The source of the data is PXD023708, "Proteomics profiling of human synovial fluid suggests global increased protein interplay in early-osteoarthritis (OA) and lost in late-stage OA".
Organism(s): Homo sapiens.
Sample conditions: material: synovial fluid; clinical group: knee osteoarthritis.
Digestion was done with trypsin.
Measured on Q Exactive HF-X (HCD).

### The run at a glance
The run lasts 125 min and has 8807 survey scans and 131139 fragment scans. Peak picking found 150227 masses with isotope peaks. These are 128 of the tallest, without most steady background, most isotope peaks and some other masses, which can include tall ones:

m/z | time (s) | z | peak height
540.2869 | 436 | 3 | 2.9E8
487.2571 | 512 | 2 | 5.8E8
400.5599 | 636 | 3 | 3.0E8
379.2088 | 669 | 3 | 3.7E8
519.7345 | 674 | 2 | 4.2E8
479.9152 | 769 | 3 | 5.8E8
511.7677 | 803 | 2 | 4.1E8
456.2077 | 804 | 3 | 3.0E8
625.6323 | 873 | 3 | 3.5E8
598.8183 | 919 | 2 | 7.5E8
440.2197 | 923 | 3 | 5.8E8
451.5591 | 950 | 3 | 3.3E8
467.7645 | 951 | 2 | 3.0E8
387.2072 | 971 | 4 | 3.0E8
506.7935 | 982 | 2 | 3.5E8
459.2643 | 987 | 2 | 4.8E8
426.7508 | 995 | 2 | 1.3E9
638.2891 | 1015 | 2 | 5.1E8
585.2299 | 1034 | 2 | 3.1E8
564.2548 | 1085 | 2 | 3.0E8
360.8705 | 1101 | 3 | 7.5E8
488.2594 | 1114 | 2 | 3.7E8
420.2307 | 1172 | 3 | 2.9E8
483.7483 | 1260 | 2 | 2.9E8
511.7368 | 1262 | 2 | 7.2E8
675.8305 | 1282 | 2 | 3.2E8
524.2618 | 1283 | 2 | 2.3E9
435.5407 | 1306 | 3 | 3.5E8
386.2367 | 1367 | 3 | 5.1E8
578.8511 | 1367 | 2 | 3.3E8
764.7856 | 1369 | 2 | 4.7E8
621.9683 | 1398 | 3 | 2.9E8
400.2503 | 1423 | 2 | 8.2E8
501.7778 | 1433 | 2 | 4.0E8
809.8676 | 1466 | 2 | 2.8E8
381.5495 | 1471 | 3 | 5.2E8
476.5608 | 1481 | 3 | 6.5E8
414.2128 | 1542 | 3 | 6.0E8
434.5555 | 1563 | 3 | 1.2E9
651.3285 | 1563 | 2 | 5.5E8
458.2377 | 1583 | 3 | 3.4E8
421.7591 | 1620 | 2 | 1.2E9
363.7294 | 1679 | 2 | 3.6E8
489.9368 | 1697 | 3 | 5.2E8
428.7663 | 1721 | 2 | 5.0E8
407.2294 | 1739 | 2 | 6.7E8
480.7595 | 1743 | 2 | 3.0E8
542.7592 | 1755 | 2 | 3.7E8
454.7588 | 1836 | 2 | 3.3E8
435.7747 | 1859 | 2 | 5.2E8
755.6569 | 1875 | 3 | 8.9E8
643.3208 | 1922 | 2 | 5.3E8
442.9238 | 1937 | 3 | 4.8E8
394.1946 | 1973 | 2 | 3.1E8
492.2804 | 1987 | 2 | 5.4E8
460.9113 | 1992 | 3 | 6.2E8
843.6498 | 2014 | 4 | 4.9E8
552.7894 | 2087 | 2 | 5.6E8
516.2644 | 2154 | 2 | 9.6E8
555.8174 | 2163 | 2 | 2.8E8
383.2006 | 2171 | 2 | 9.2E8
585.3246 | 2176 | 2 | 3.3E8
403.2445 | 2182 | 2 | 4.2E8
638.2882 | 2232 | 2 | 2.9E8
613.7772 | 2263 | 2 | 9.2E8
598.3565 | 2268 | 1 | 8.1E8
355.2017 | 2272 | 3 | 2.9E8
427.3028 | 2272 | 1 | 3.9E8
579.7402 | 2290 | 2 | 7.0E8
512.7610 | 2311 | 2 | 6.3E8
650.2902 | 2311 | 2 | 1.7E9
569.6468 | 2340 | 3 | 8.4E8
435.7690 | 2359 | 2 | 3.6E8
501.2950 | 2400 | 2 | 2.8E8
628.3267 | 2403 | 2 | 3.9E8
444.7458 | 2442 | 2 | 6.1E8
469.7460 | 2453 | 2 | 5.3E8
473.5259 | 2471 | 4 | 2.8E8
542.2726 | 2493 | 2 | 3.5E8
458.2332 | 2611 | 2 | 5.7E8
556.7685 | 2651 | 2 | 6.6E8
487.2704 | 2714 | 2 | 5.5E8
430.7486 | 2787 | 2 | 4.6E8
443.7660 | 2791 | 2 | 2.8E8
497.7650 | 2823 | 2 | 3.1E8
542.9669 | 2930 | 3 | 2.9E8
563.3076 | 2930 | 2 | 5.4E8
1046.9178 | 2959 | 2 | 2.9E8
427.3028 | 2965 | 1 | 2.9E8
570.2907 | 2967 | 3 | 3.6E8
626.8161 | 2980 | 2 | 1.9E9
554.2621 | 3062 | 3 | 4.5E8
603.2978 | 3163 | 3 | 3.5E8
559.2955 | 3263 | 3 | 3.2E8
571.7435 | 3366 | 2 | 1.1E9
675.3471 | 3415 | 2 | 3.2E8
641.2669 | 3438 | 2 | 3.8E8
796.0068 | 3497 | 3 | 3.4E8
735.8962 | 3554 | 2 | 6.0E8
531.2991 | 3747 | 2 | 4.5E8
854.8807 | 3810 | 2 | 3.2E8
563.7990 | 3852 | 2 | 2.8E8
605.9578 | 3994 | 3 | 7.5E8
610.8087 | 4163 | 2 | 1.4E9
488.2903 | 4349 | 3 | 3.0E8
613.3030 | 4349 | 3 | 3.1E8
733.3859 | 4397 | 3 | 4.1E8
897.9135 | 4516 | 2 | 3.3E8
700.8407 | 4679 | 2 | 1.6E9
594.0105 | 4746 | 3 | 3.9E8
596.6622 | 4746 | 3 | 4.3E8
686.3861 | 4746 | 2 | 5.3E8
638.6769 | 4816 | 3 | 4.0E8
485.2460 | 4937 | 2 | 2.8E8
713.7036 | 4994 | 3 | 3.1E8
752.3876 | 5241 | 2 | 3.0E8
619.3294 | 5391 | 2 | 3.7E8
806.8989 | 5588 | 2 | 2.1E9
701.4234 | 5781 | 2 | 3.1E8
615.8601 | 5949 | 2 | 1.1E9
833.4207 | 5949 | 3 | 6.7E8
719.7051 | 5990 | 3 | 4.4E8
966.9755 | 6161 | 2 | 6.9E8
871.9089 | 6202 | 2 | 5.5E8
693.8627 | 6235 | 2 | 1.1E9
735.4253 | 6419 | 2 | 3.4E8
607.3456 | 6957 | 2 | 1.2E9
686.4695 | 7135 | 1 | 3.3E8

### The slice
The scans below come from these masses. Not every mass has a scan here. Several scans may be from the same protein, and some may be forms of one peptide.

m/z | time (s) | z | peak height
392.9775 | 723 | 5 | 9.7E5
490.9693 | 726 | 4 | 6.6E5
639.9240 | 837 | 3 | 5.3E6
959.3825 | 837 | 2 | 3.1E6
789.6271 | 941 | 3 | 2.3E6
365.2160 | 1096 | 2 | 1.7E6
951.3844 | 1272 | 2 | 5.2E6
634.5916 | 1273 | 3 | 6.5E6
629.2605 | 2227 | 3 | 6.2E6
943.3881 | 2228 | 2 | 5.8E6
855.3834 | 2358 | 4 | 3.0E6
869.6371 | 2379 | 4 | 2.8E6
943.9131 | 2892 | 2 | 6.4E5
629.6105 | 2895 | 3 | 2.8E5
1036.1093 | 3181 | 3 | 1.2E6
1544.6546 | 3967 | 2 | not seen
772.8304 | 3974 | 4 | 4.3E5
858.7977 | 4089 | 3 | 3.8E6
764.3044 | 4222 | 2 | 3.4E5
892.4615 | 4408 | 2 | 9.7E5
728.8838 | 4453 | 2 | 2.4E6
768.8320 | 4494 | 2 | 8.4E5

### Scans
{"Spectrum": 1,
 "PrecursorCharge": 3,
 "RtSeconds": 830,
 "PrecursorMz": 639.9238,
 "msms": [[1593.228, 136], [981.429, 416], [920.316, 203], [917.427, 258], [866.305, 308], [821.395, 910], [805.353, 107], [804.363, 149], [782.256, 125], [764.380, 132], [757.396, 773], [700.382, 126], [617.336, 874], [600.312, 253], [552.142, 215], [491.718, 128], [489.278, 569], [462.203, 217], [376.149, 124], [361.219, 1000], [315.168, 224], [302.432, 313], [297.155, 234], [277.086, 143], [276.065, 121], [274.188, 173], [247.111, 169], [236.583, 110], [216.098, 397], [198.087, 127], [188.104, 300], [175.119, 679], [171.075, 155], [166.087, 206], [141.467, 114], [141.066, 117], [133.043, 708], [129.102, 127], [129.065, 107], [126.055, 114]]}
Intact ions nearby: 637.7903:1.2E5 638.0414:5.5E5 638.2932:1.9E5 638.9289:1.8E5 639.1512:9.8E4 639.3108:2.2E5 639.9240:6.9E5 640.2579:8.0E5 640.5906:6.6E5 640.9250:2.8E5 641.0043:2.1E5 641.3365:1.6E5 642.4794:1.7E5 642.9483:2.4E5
Assigned peaks:
mz,ion
133.043,immonium C(cam)
175.119,y1
188.104,a2
198.087,b2-H2O
216.098,b2
247.111,int VM(ox)
274.188,y2
276.065,int C(cam)D
277.086,int M(ox)E
297.155,b3-H2O
315.168,b3
361.219,y3
462.203,b4
489.278,y4
552.142,int M(ox)EC(cam)D
600.312,y5-NH3
617.336,y5
757.396,y7-CH4SO
764.380,y6
804.363,y7-NH3
821.395,y7
866.305,b7
917.427,y8-CH4SO
920.316,b8-NH3
981.429,y8
Candidates, best first:
1) NTVM(ox)EC(cam)DAC(cam)GM(ox)QQSVR (prob. 99%)
From: Cartilage oligomeric matrix protein (COMP, P49747)

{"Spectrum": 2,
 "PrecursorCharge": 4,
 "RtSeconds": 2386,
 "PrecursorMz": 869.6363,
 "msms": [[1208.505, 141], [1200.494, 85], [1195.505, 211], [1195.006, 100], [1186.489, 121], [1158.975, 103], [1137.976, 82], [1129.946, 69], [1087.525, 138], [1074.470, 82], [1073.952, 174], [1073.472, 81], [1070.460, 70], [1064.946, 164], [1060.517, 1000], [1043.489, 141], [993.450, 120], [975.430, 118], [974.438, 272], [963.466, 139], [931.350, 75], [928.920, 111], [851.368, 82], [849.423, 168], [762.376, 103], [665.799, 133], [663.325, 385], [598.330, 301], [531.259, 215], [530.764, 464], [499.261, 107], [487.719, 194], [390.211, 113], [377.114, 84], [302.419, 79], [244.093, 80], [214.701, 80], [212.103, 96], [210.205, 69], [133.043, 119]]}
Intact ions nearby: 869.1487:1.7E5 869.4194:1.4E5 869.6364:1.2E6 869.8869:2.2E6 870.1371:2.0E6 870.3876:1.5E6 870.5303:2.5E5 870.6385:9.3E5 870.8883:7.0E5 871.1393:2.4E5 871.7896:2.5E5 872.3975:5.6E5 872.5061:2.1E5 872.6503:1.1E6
Assigned peaks:
mz,ion
133.043,immonium C(cam)
212.103,int PN
244.093,int NE
377.114,int C(cam)TD
390.211,y3
487.719,b8++
499.261,b4
530.764,y9++
598.330,b5
663.325,y5
665.799,b11++
849.423,y7
928.920,y16++
963.466,y8
974.438,b8
993.450,y17++
1043.489,y9-NH3
1060.517,y9
1064.946,y18-NH3++
1070.460,b18-NH3++
1073.472,y18++
1087.525,b9
1137.976,y19++
1158.975,b19++
1186.489,y20-NH3++
1195.006,y20++
1195.505,y20++ isotope
1208.505,b20++
Candidates, best first:
1) ANK(cam)QVC(cam)TDINEC(cam)ETGQHNC(cam)VPNSVC(cam)INTR (prob. 65%)
2) (cam)-ANKQVC(cam)TDINEC(cam)ETGQHNC(cam)VPNSVC(cam)INTR (prob. 5%)
These differ only in where the modification sits.
From: Cartilage oligomeric matrix protein (COMP, P49747), if the peptide is right

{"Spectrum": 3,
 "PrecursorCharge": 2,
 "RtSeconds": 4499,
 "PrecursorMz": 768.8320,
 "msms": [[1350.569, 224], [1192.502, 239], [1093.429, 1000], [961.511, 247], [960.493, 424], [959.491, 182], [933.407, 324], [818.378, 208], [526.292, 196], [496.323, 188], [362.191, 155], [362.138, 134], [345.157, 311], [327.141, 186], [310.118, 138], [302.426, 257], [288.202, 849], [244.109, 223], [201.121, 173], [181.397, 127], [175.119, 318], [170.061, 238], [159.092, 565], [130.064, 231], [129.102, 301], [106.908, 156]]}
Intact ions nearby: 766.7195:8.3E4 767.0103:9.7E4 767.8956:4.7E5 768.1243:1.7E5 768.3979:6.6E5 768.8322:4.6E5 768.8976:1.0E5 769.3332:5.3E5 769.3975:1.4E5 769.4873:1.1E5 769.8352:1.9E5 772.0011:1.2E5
Assigned peaks:
mz,ion
159.092,immonium W
175.119,y1
201.121,int TV
244.109,b2
288.202,y2
327.141,b3-H2O
345.157,b3
818.378,y6
933.407,y7
1093.429,y8
1192.502,y9
1350.569,y11
Candidates, best first:
1) WGTVC(cam)DDNWDLR (prob. 99%)
From: Soluble scavenger receptor cysteine-rich domain-containing protein SSC5D (SSC5D, A1L4H1)

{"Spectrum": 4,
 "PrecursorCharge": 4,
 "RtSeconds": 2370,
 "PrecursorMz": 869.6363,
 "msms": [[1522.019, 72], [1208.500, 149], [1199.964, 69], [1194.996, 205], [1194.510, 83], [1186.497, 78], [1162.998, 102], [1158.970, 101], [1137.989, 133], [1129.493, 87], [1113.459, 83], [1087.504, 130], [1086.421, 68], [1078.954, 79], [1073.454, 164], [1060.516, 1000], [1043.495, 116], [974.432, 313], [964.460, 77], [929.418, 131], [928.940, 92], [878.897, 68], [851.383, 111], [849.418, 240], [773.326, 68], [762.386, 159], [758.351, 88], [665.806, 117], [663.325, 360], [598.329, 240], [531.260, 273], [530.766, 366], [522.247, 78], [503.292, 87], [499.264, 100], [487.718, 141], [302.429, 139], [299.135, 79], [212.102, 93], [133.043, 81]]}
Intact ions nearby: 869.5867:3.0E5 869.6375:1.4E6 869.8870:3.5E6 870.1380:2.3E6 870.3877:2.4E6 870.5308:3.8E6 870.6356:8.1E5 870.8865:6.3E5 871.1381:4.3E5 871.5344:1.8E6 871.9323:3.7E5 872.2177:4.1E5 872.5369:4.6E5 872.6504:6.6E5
Assigned peaks:
mz,ion
133.043,immonium C(cam)
212.102,int PN
299.135,int PNS
487.718,b8++
499.264,b4
503.292,y4
522.247,y9-NH3++
530.766,y9++
598.329,b5
663.325,y5
665.806,b11++
758.351,b6
762.386,y6
849.418,y7
928.940,y16++
974.432,b8
1043.495,y9-NH3
1060.516,y9
1073.454,y18++
1078.954,b18++
1087.504,b9
1129.493,y19-NH3++
1137.989,y19++
1158.970,b19++
1186.497,y20-NH3++
1194.996,y20++
1208.500,b20++
Candidates, best first:
1) ANK(cam)QVC(cam)TDINEC(cam)ETGQHNC(cam)VPNSVC(cam)INTR (prob. 70%)
From: Cartilage oligomeric matrix protein (COMP, P49747), if the peptide is right

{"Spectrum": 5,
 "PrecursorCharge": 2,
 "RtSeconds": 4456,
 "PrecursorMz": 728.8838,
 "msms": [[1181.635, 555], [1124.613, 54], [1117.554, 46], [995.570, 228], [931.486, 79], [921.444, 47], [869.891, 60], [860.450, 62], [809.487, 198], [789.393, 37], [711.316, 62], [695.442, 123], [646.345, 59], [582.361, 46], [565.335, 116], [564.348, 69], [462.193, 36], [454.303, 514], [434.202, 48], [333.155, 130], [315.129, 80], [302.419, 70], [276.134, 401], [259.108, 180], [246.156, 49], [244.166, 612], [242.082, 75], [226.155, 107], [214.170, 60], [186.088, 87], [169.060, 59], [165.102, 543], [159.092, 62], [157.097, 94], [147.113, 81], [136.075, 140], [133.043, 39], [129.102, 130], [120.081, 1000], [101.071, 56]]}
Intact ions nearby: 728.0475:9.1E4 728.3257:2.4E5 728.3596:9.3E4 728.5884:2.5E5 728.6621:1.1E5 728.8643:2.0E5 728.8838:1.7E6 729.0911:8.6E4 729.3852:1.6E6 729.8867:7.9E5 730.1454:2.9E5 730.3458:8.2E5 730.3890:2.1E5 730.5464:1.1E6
Assigned peaks:
mz,ion
101.071,immonium Q
120.081,immonium F
129.102,y1-H2O
147.113,y1
159.092,immonium W
186.088,int QG
226.155,y2-H2O
244.166,y2
259.108,b2-NH3
276.134,b2
315.129,int QGE
333.155,b3
454.303,y4
565.335,y5-NH3
582.361,y5
646.345,y11-H2O++
695.442,y6
809.487,y7
995.570,y8
1124.613,y9
1181.635,y10
Candidates, best first:
1) FQGEWNLQPLPK (prob. 99%)
From: Dopamine beta-hydroxylase (DBH, P09172)

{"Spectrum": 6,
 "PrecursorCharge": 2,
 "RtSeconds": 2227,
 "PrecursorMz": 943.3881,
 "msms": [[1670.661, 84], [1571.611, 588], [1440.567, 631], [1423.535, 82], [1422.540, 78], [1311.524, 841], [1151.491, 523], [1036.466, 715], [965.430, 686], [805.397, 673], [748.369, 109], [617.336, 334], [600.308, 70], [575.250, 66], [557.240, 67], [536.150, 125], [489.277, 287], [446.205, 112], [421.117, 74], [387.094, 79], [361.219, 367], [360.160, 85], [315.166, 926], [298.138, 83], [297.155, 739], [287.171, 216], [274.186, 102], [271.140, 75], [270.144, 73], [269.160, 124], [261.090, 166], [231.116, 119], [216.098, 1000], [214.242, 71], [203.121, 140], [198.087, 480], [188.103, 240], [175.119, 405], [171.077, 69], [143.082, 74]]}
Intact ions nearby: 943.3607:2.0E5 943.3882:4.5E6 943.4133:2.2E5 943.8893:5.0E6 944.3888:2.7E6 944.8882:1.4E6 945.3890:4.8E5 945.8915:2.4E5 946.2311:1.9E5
Against scan 1, the neutral mass is about 31.99 Da lighter. Recurring here: scan 1's b2, b3, y1, y2, y3, y4 and y5.
Assigned peaks:
mz,ion
175.119,y1
188.103,a2
198.087,b2-H2O
203.121,int VM-CO
216.098,b2
231.116,int VM
261.090,int ME
274.186,y2
287.171,a3
297.155,b3-H2O
298.138,b3-NH3
315.166,b3
360.160,int VME
361.219,y3
421.117,int MEC(cam)
446.205,b4
489.277,y4
536.150,int MEC(cam)D
557.240,b5-H2O
575.250,b5
600.308,y5-NH3
617.336,y5
748.369,y6
805.397,y7
965.430,y8
1036.466,y9
1151.491,y10
1311.524,y11
1423.535,y12-NH3
1440.567,y12
1571.611,y13
1670.661,y14
Candidates, best first:
1) NTVMEC(cam)DAC(cam)GMQQSVR (prob. 99%)
From: Cartilage oligomeric matrix protein (COMP, P49747)

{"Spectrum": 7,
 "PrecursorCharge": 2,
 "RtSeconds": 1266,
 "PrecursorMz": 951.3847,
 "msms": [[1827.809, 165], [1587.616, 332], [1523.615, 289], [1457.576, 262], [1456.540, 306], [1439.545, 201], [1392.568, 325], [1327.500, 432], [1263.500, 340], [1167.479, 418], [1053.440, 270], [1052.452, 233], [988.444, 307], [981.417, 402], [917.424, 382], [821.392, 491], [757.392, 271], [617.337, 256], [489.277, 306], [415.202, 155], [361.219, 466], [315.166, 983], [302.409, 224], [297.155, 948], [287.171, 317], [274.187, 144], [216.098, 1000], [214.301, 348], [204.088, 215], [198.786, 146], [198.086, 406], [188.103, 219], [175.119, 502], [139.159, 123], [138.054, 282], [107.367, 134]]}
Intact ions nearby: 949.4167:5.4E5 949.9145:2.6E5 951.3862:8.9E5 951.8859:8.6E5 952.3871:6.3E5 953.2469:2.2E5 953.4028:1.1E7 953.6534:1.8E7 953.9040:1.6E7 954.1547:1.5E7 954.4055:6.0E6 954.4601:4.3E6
Compared with scan 1, this peptide measures about 15.99 Da lighter. Recurring here: that scan's b3, y1, y2, y3, y4, y5, y7 and y8.
Assigned peaks:
mz,ion
175.119,y1
188.103,a2
198.086,b2-H2O
216.098,b2
274.187,y2
287.171,a3
297.155,b3-H2O
315.166,b3
361.219,y3
489.277,y4
617.337,y5
757.392,y7-CH4SO
821.392,y7
917.424,y8-CH4SO
981.417,y8
1052.452,y9
1167.479,y10
1327.500,y11
1392.568,y12-CH4SO
1439.545,y12-NH3
1456.540,y12
1587.616,y13
Candidates, best first:
1) NTVMEC(cam)DAC(cam)GM(ox)QQSVR (prob. 99%)
From: Cartilage oligomeric matrix protein (COMP, P49747)

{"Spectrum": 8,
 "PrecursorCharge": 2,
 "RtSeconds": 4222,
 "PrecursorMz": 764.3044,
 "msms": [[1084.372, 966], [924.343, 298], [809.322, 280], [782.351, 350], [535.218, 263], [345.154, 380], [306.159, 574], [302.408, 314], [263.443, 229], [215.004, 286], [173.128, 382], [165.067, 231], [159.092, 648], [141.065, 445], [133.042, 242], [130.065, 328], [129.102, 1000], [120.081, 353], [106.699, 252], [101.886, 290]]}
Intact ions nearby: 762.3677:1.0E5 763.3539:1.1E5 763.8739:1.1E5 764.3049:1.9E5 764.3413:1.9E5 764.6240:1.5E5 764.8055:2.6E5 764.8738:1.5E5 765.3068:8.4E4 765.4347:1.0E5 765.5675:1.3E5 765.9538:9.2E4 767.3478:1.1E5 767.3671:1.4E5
Assigned peaks:
mz,ion
133.042,immonium C(cam)
159.092,immonium W
306.159,y2
345.154,b3
809.322,y6
924.343,y7
1084.372,y8
Candidates, best first:
1) WGTVC(cam)DDSWDMR (prob. 90%)
From: Soluble scavenger receptor cysteine-rich domain-containing protein SSC5D (SSC5D, A1L4H1)

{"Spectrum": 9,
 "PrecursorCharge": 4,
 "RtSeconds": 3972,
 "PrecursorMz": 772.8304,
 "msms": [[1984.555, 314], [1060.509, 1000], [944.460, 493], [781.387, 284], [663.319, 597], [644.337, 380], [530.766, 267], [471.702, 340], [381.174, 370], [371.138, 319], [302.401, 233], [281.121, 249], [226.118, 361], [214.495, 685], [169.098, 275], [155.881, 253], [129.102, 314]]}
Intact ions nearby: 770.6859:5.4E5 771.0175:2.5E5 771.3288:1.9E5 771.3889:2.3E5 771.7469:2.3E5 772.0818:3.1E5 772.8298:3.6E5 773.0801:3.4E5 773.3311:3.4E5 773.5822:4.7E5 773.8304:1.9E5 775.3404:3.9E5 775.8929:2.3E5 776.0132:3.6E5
Assigned peaks:
mz,ion
371.138,b3
530.766,y9++
663.319,y5
1060.509,y9
Candidates, best first:
1) (pyro)-QVC(cam)TDINEC(cam)ETGQHNC(cam)VPNSVC(cam)INTR (prob. 60%)
From: Cartilage oligomeric matrix protein (COMP, P49747), if the peptide is right

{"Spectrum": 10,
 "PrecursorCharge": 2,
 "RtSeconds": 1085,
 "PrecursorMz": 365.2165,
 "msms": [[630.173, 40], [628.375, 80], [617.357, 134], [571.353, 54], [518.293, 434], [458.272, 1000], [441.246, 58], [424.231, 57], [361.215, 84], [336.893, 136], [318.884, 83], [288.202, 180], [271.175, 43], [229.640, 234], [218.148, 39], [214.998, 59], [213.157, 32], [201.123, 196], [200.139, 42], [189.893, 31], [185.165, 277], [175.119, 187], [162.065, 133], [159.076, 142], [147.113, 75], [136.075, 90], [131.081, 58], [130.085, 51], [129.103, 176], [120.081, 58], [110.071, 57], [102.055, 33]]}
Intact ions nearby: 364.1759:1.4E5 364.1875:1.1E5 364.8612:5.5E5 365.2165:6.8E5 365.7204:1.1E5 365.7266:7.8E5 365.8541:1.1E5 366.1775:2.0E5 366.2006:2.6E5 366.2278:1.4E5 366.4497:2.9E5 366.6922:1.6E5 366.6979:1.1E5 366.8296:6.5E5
Assigned peaks:
mz,ion
131.081,a2
159.076,b2
175.119,y1
229.640,y4++
361.215,y3
441.246,y4-NH3
458.272,y4
571.353,y5
628.375,y6
Candidates, best first:
1) TGLPSVR (prob. 99%)
From: Cartilage oligomeric matrix protein (COMP, P49747)

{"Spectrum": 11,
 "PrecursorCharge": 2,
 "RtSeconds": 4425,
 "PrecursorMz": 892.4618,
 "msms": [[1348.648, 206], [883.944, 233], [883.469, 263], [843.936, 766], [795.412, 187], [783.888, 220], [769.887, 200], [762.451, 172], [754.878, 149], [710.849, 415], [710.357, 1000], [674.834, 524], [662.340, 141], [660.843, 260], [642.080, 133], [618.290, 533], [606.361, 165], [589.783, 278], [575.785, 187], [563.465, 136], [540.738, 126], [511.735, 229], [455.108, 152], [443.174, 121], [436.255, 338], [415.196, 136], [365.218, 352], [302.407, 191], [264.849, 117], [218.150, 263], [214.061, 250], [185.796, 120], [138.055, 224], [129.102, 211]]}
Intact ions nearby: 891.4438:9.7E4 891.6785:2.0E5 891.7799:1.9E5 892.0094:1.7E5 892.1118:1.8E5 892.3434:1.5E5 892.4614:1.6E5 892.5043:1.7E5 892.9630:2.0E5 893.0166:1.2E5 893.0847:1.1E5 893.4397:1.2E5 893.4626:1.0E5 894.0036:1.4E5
Assigned peaks:
mz,ion
129.102,y1-H2O
218.150,y2
365.218,y3
415.196,b4
436.255,y4
511.735,b10++
589.783,b12++
606.361,y6
618.290,b13++
674.834,b14++
710.357,b15++
762.451,y8
783.888,b16++
795.412,y16++
843.936,y17++
883.944,parent-NH3++
1348.648,b14
Candidates, best first:
1) PPGYSGPTHQGVGLAFAK (prob. 99%)
From: Cartilage oligomeric matrix protein (COMP, P49747)

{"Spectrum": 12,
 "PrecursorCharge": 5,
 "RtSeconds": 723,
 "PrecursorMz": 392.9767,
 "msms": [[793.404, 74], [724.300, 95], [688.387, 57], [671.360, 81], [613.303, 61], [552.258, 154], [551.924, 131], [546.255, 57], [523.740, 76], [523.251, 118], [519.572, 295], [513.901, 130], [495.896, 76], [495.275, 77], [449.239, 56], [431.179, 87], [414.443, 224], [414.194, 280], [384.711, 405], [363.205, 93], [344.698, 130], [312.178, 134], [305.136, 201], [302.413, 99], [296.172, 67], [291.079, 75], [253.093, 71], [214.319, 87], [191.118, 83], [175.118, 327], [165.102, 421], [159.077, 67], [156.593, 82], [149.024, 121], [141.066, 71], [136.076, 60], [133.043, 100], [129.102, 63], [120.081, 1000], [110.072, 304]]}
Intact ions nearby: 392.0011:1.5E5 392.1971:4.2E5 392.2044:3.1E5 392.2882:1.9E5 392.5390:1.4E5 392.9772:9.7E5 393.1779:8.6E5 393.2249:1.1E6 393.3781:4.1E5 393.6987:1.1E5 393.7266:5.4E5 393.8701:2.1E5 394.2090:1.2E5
Assigned peaks:
mz,ion
110.072,immonium H
120.081,immonium F
133.043,immonium C(cam)
156.593,y2++
175.118,y1
253.093,int HD
305.136,y4++
312.178,y2
431.179,y6++
449.239,y3
495.896,y11+++
519.572,y12+++
551.924,y13+++
552.258,y13+++ isotope
724.300,y5
Candidates, best first:
1) FC(cam)PARPWGQHDC(cam)HHR (prob. 99%)
From: Soluble scavenger receptor cysteine-rich domain-containing protein SSC5D (SSC5D, A1L4H1)

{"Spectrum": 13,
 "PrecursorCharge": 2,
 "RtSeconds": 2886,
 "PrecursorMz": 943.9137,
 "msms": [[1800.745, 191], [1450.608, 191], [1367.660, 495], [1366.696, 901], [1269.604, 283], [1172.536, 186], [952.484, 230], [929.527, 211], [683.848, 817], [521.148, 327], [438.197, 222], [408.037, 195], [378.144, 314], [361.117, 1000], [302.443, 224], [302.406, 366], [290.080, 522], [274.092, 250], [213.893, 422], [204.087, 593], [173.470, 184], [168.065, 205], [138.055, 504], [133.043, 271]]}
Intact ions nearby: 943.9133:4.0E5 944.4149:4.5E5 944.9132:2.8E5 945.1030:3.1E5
Assigned peaks:
mz,ion
133.043,a1
290.080,b2
361.117,b3
521.148,b4
683.848,y14++
952.484,y10
1269.604,y13
Candidates, best first:
1) C(cam)EAC(cam)PPGYSGPTHQGVGL (prob. 90%)
From: Cartilage oligomeric matrix protein (COMP, P49747)

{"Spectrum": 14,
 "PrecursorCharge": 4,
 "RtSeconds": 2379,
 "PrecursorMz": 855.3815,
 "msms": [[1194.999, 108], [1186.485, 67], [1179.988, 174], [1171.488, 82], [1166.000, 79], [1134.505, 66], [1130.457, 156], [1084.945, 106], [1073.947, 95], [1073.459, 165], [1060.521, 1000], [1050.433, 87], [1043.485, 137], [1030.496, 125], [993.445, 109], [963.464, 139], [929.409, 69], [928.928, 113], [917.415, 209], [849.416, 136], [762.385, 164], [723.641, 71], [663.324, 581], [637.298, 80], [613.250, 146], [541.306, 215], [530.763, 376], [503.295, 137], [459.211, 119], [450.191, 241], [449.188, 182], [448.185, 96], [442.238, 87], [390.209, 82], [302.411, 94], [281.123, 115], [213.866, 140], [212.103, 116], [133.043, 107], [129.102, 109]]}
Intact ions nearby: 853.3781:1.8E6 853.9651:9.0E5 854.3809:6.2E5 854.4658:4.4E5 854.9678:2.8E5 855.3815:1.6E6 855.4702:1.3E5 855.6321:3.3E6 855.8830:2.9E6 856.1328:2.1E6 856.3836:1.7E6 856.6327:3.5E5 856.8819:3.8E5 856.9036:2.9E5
Assigned peaks:
mz,ion
133.043,immonium C(cam)
212.103,int PN
390.209,y3
442.238,b4
459.211,b8++
503.295,y4
530.763,y9++
541.306,b5
637.298,b11++
663.324,y5
762.385,y6
849.416,y7
917.415,b8
928.928,y16++
963.464,y8
993.445,b17++
1030.496,b9
1043.485,y9-NH3
1050.433,b18++
1060.521,y9
1073.459,y18++
1130.457,b19++
1171.488,b20-NH3++
1179.988,b20++
1186.485,y20-NH3++
1194.999,y20++
Candidates, best first:
1) ANKQVC(cam)TDINEC(cam)ETGQHNC(cam)VPNSVC(cam)INTR (prob. 99%)
From: Cartilage oligomeric matrix protein (COMP, P49747)

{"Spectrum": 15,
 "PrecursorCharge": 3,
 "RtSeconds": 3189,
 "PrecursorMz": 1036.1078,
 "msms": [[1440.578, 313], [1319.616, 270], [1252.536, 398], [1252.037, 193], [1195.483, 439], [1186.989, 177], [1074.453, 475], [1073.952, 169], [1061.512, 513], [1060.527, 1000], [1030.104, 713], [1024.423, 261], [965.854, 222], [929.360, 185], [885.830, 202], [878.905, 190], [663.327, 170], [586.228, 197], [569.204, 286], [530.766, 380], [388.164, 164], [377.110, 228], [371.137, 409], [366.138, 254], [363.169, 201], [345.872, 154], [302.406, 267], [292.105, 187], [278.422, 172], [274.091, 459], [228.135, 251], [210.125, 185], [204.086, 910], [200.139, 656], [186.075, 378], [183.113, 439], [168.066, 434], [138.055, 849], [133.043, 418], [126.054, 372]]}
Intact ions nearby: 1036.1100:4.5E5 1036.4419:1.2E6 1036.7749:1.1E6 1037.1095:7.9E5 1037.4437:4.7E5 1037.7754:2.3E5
Compared with scan 14, this peptide measures about 312.20 Da lighter. Recurring here: scan 14's y5, y9 and y9++.
Assigned peaks:
mz,ion
133.043,immonium C(cam)
200.139,a2
210.125,b2-H2O
228.135,b2
371.137,b3-NH3
377.110,int C(cam)TD
388.164,b3
530.766,y9++
586.228,b5-H2O
663.327,y5
878.905,y15++
885.830,b15-NH3++
965.854,b16-NH3++
1030.104,parent-H2O+++
1060.527,y9
1073.952,y18++
1186.989,y20-NH3++
1195.483,y20++
1252.037,y21++
1252.536,y21++ isotope
1319.616,y11
Candidates, best first:
1) QVC(cam)TDINEC(cam)ETGQHN(deam)C(cam)VPNSVC(cam)INTR (prob. 75%)
2) QVC(cam)TDINEC(cam)ETGQ(deam)HNC(cam)VPNSVC(cam)INTR (prob. 10%)
These differ only in where the modification sits.
From: Cartilage oligomeric matrix protein (COMP, P49747)

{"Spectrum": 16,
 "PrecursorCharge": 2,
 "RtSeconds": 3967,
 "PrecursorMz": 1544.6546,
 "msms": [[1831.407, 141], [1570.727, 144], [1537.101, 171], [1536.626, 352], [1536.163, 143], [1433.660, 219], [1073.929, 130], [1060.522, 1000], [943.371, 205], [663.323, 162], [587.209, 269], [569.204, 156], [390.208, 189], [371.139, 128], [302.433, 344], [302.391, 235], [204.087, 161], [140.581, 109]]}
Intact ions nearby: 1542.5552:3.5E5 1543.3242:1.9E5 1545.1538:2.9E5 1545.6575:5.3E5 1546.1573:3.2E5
Compared with scan 14, the neutral mass is about 330.20 Da lighter. The peaks in common include that scan's y3, y5 and y9. Shifted by that mass: scan 14's b8 to 587.209 (b5 here).
Assigned peaks:
mz,ion
371.139,b3
390.208,y3
569.204,b5-H2O
587.209,b5
663.323,y5
943.371,b8
1060.522,y9
1433.660,y12
1536.163,parent-NH3++
1570.727,y13
Candidates, best first:
1) (pyro)-QVC(cam)TDINEC(cam)ETGQHNC(cam)VPNSVC(cam)INTR (prob. 90%)
From: Cartilage oligomeric matrix protein (COMP, P49747)

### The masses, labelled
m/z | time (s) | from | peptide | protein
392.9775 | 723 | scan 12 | FC(cam)PARPWGQHDC(cam)HHR | SSC5D
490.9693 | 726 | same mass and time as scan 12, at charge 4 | FC(cam)PARPWGQHDC(cam)HHR | SSC5D
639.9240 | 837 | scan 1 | NTVM(ox)EC(cam)DAC(cam)GM(ox)QQSVR | COMP
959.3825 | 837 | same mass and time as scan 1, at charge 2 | NTVM(ox)EC(cam)DAC(cam)GM(ox)QQSVR | COMP
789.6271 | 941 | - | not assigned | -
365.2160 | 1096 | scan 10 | TGLPSVR | COMP
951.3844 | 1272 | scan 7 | NTVMEC(cam)DAC(cam)GM(ox)QQSVR | COMP
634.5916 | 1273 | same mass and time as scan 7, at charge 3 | NTVMEC(cam)DAC(cam)GM(ox)QQSVR | COMP
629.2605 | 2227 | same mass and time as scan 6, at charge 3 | NTVMEC(cam)DAC(cam)GMQQSVR | COMP
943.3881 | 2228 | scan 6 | NTVMEC(cam)DAC(cam)GMQQSVR | COMP
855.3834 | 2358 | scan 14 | ANKQVC(cam)TDINEC(cam)ETGQHNC(cam)VPNSVC(cam)INTR | COMP
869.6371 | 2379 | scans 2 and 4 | ANK(cam)QVC(cam)TDINEC(cam)ETGQHNC(cam)VPNSVC(cam)INTR (uncertain) | COMP, if the peptide is right
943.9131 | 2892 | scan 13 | C(cam)EAC(cam)PPGYSGPTHQGVGL | COMP
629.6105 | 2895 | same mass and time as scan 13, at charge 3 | C(cam)EAC(cam)PPGYSGPTHQGVGL | COMP
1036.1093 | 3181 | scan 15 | QVC(cam)TDINEC(cam)ETGQHN(deam)C(cam)VPNSVC(cam)INTR (site uncertain) | COMP
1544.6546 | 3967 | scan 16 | (pyro)-QVC(cam)TDINEC(cam)ETGQHNC(cam)VPNSVC(cam)INTR | COMP
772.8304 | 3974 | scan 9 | (pyro)-QVC(cam)TDINEC(cam)ETGQHNC(cam)VPNSVC(cam)INTR (uncertain) | COMP, if the peptide is right
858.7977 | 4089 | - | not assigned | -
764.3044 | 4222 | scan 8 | WGTVC(cam)DDSWDMR | SSC5D
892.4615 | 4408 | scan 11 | PPGYSGPTHQGVGLAFAK | COMP
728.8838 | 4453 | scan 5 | FQGEWNLQPLPK | DBH
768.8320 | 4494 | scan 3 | WGTVC(cam)DDNWDLR | SSC5D

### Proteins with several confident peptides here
- Scans 1, 6, 7, 10, 11, 13, 14, 15 and 16: 6 peptides of Cartilage oligomeric matrix protein (COMP, P49747). These scans cover residues 64-86 and 151-201 of its 757 residues. Scans 2, 4 and 9 may belong here too.
- Scans 3, 8 and 12: 3 peptides of Soluble scavenger receptor cysteine-rich domain-containing protein SSC5D (SSC5D, A1L4H1). These scans cover residues 382-396, 488-499 and 793-804 of its 1573 residues.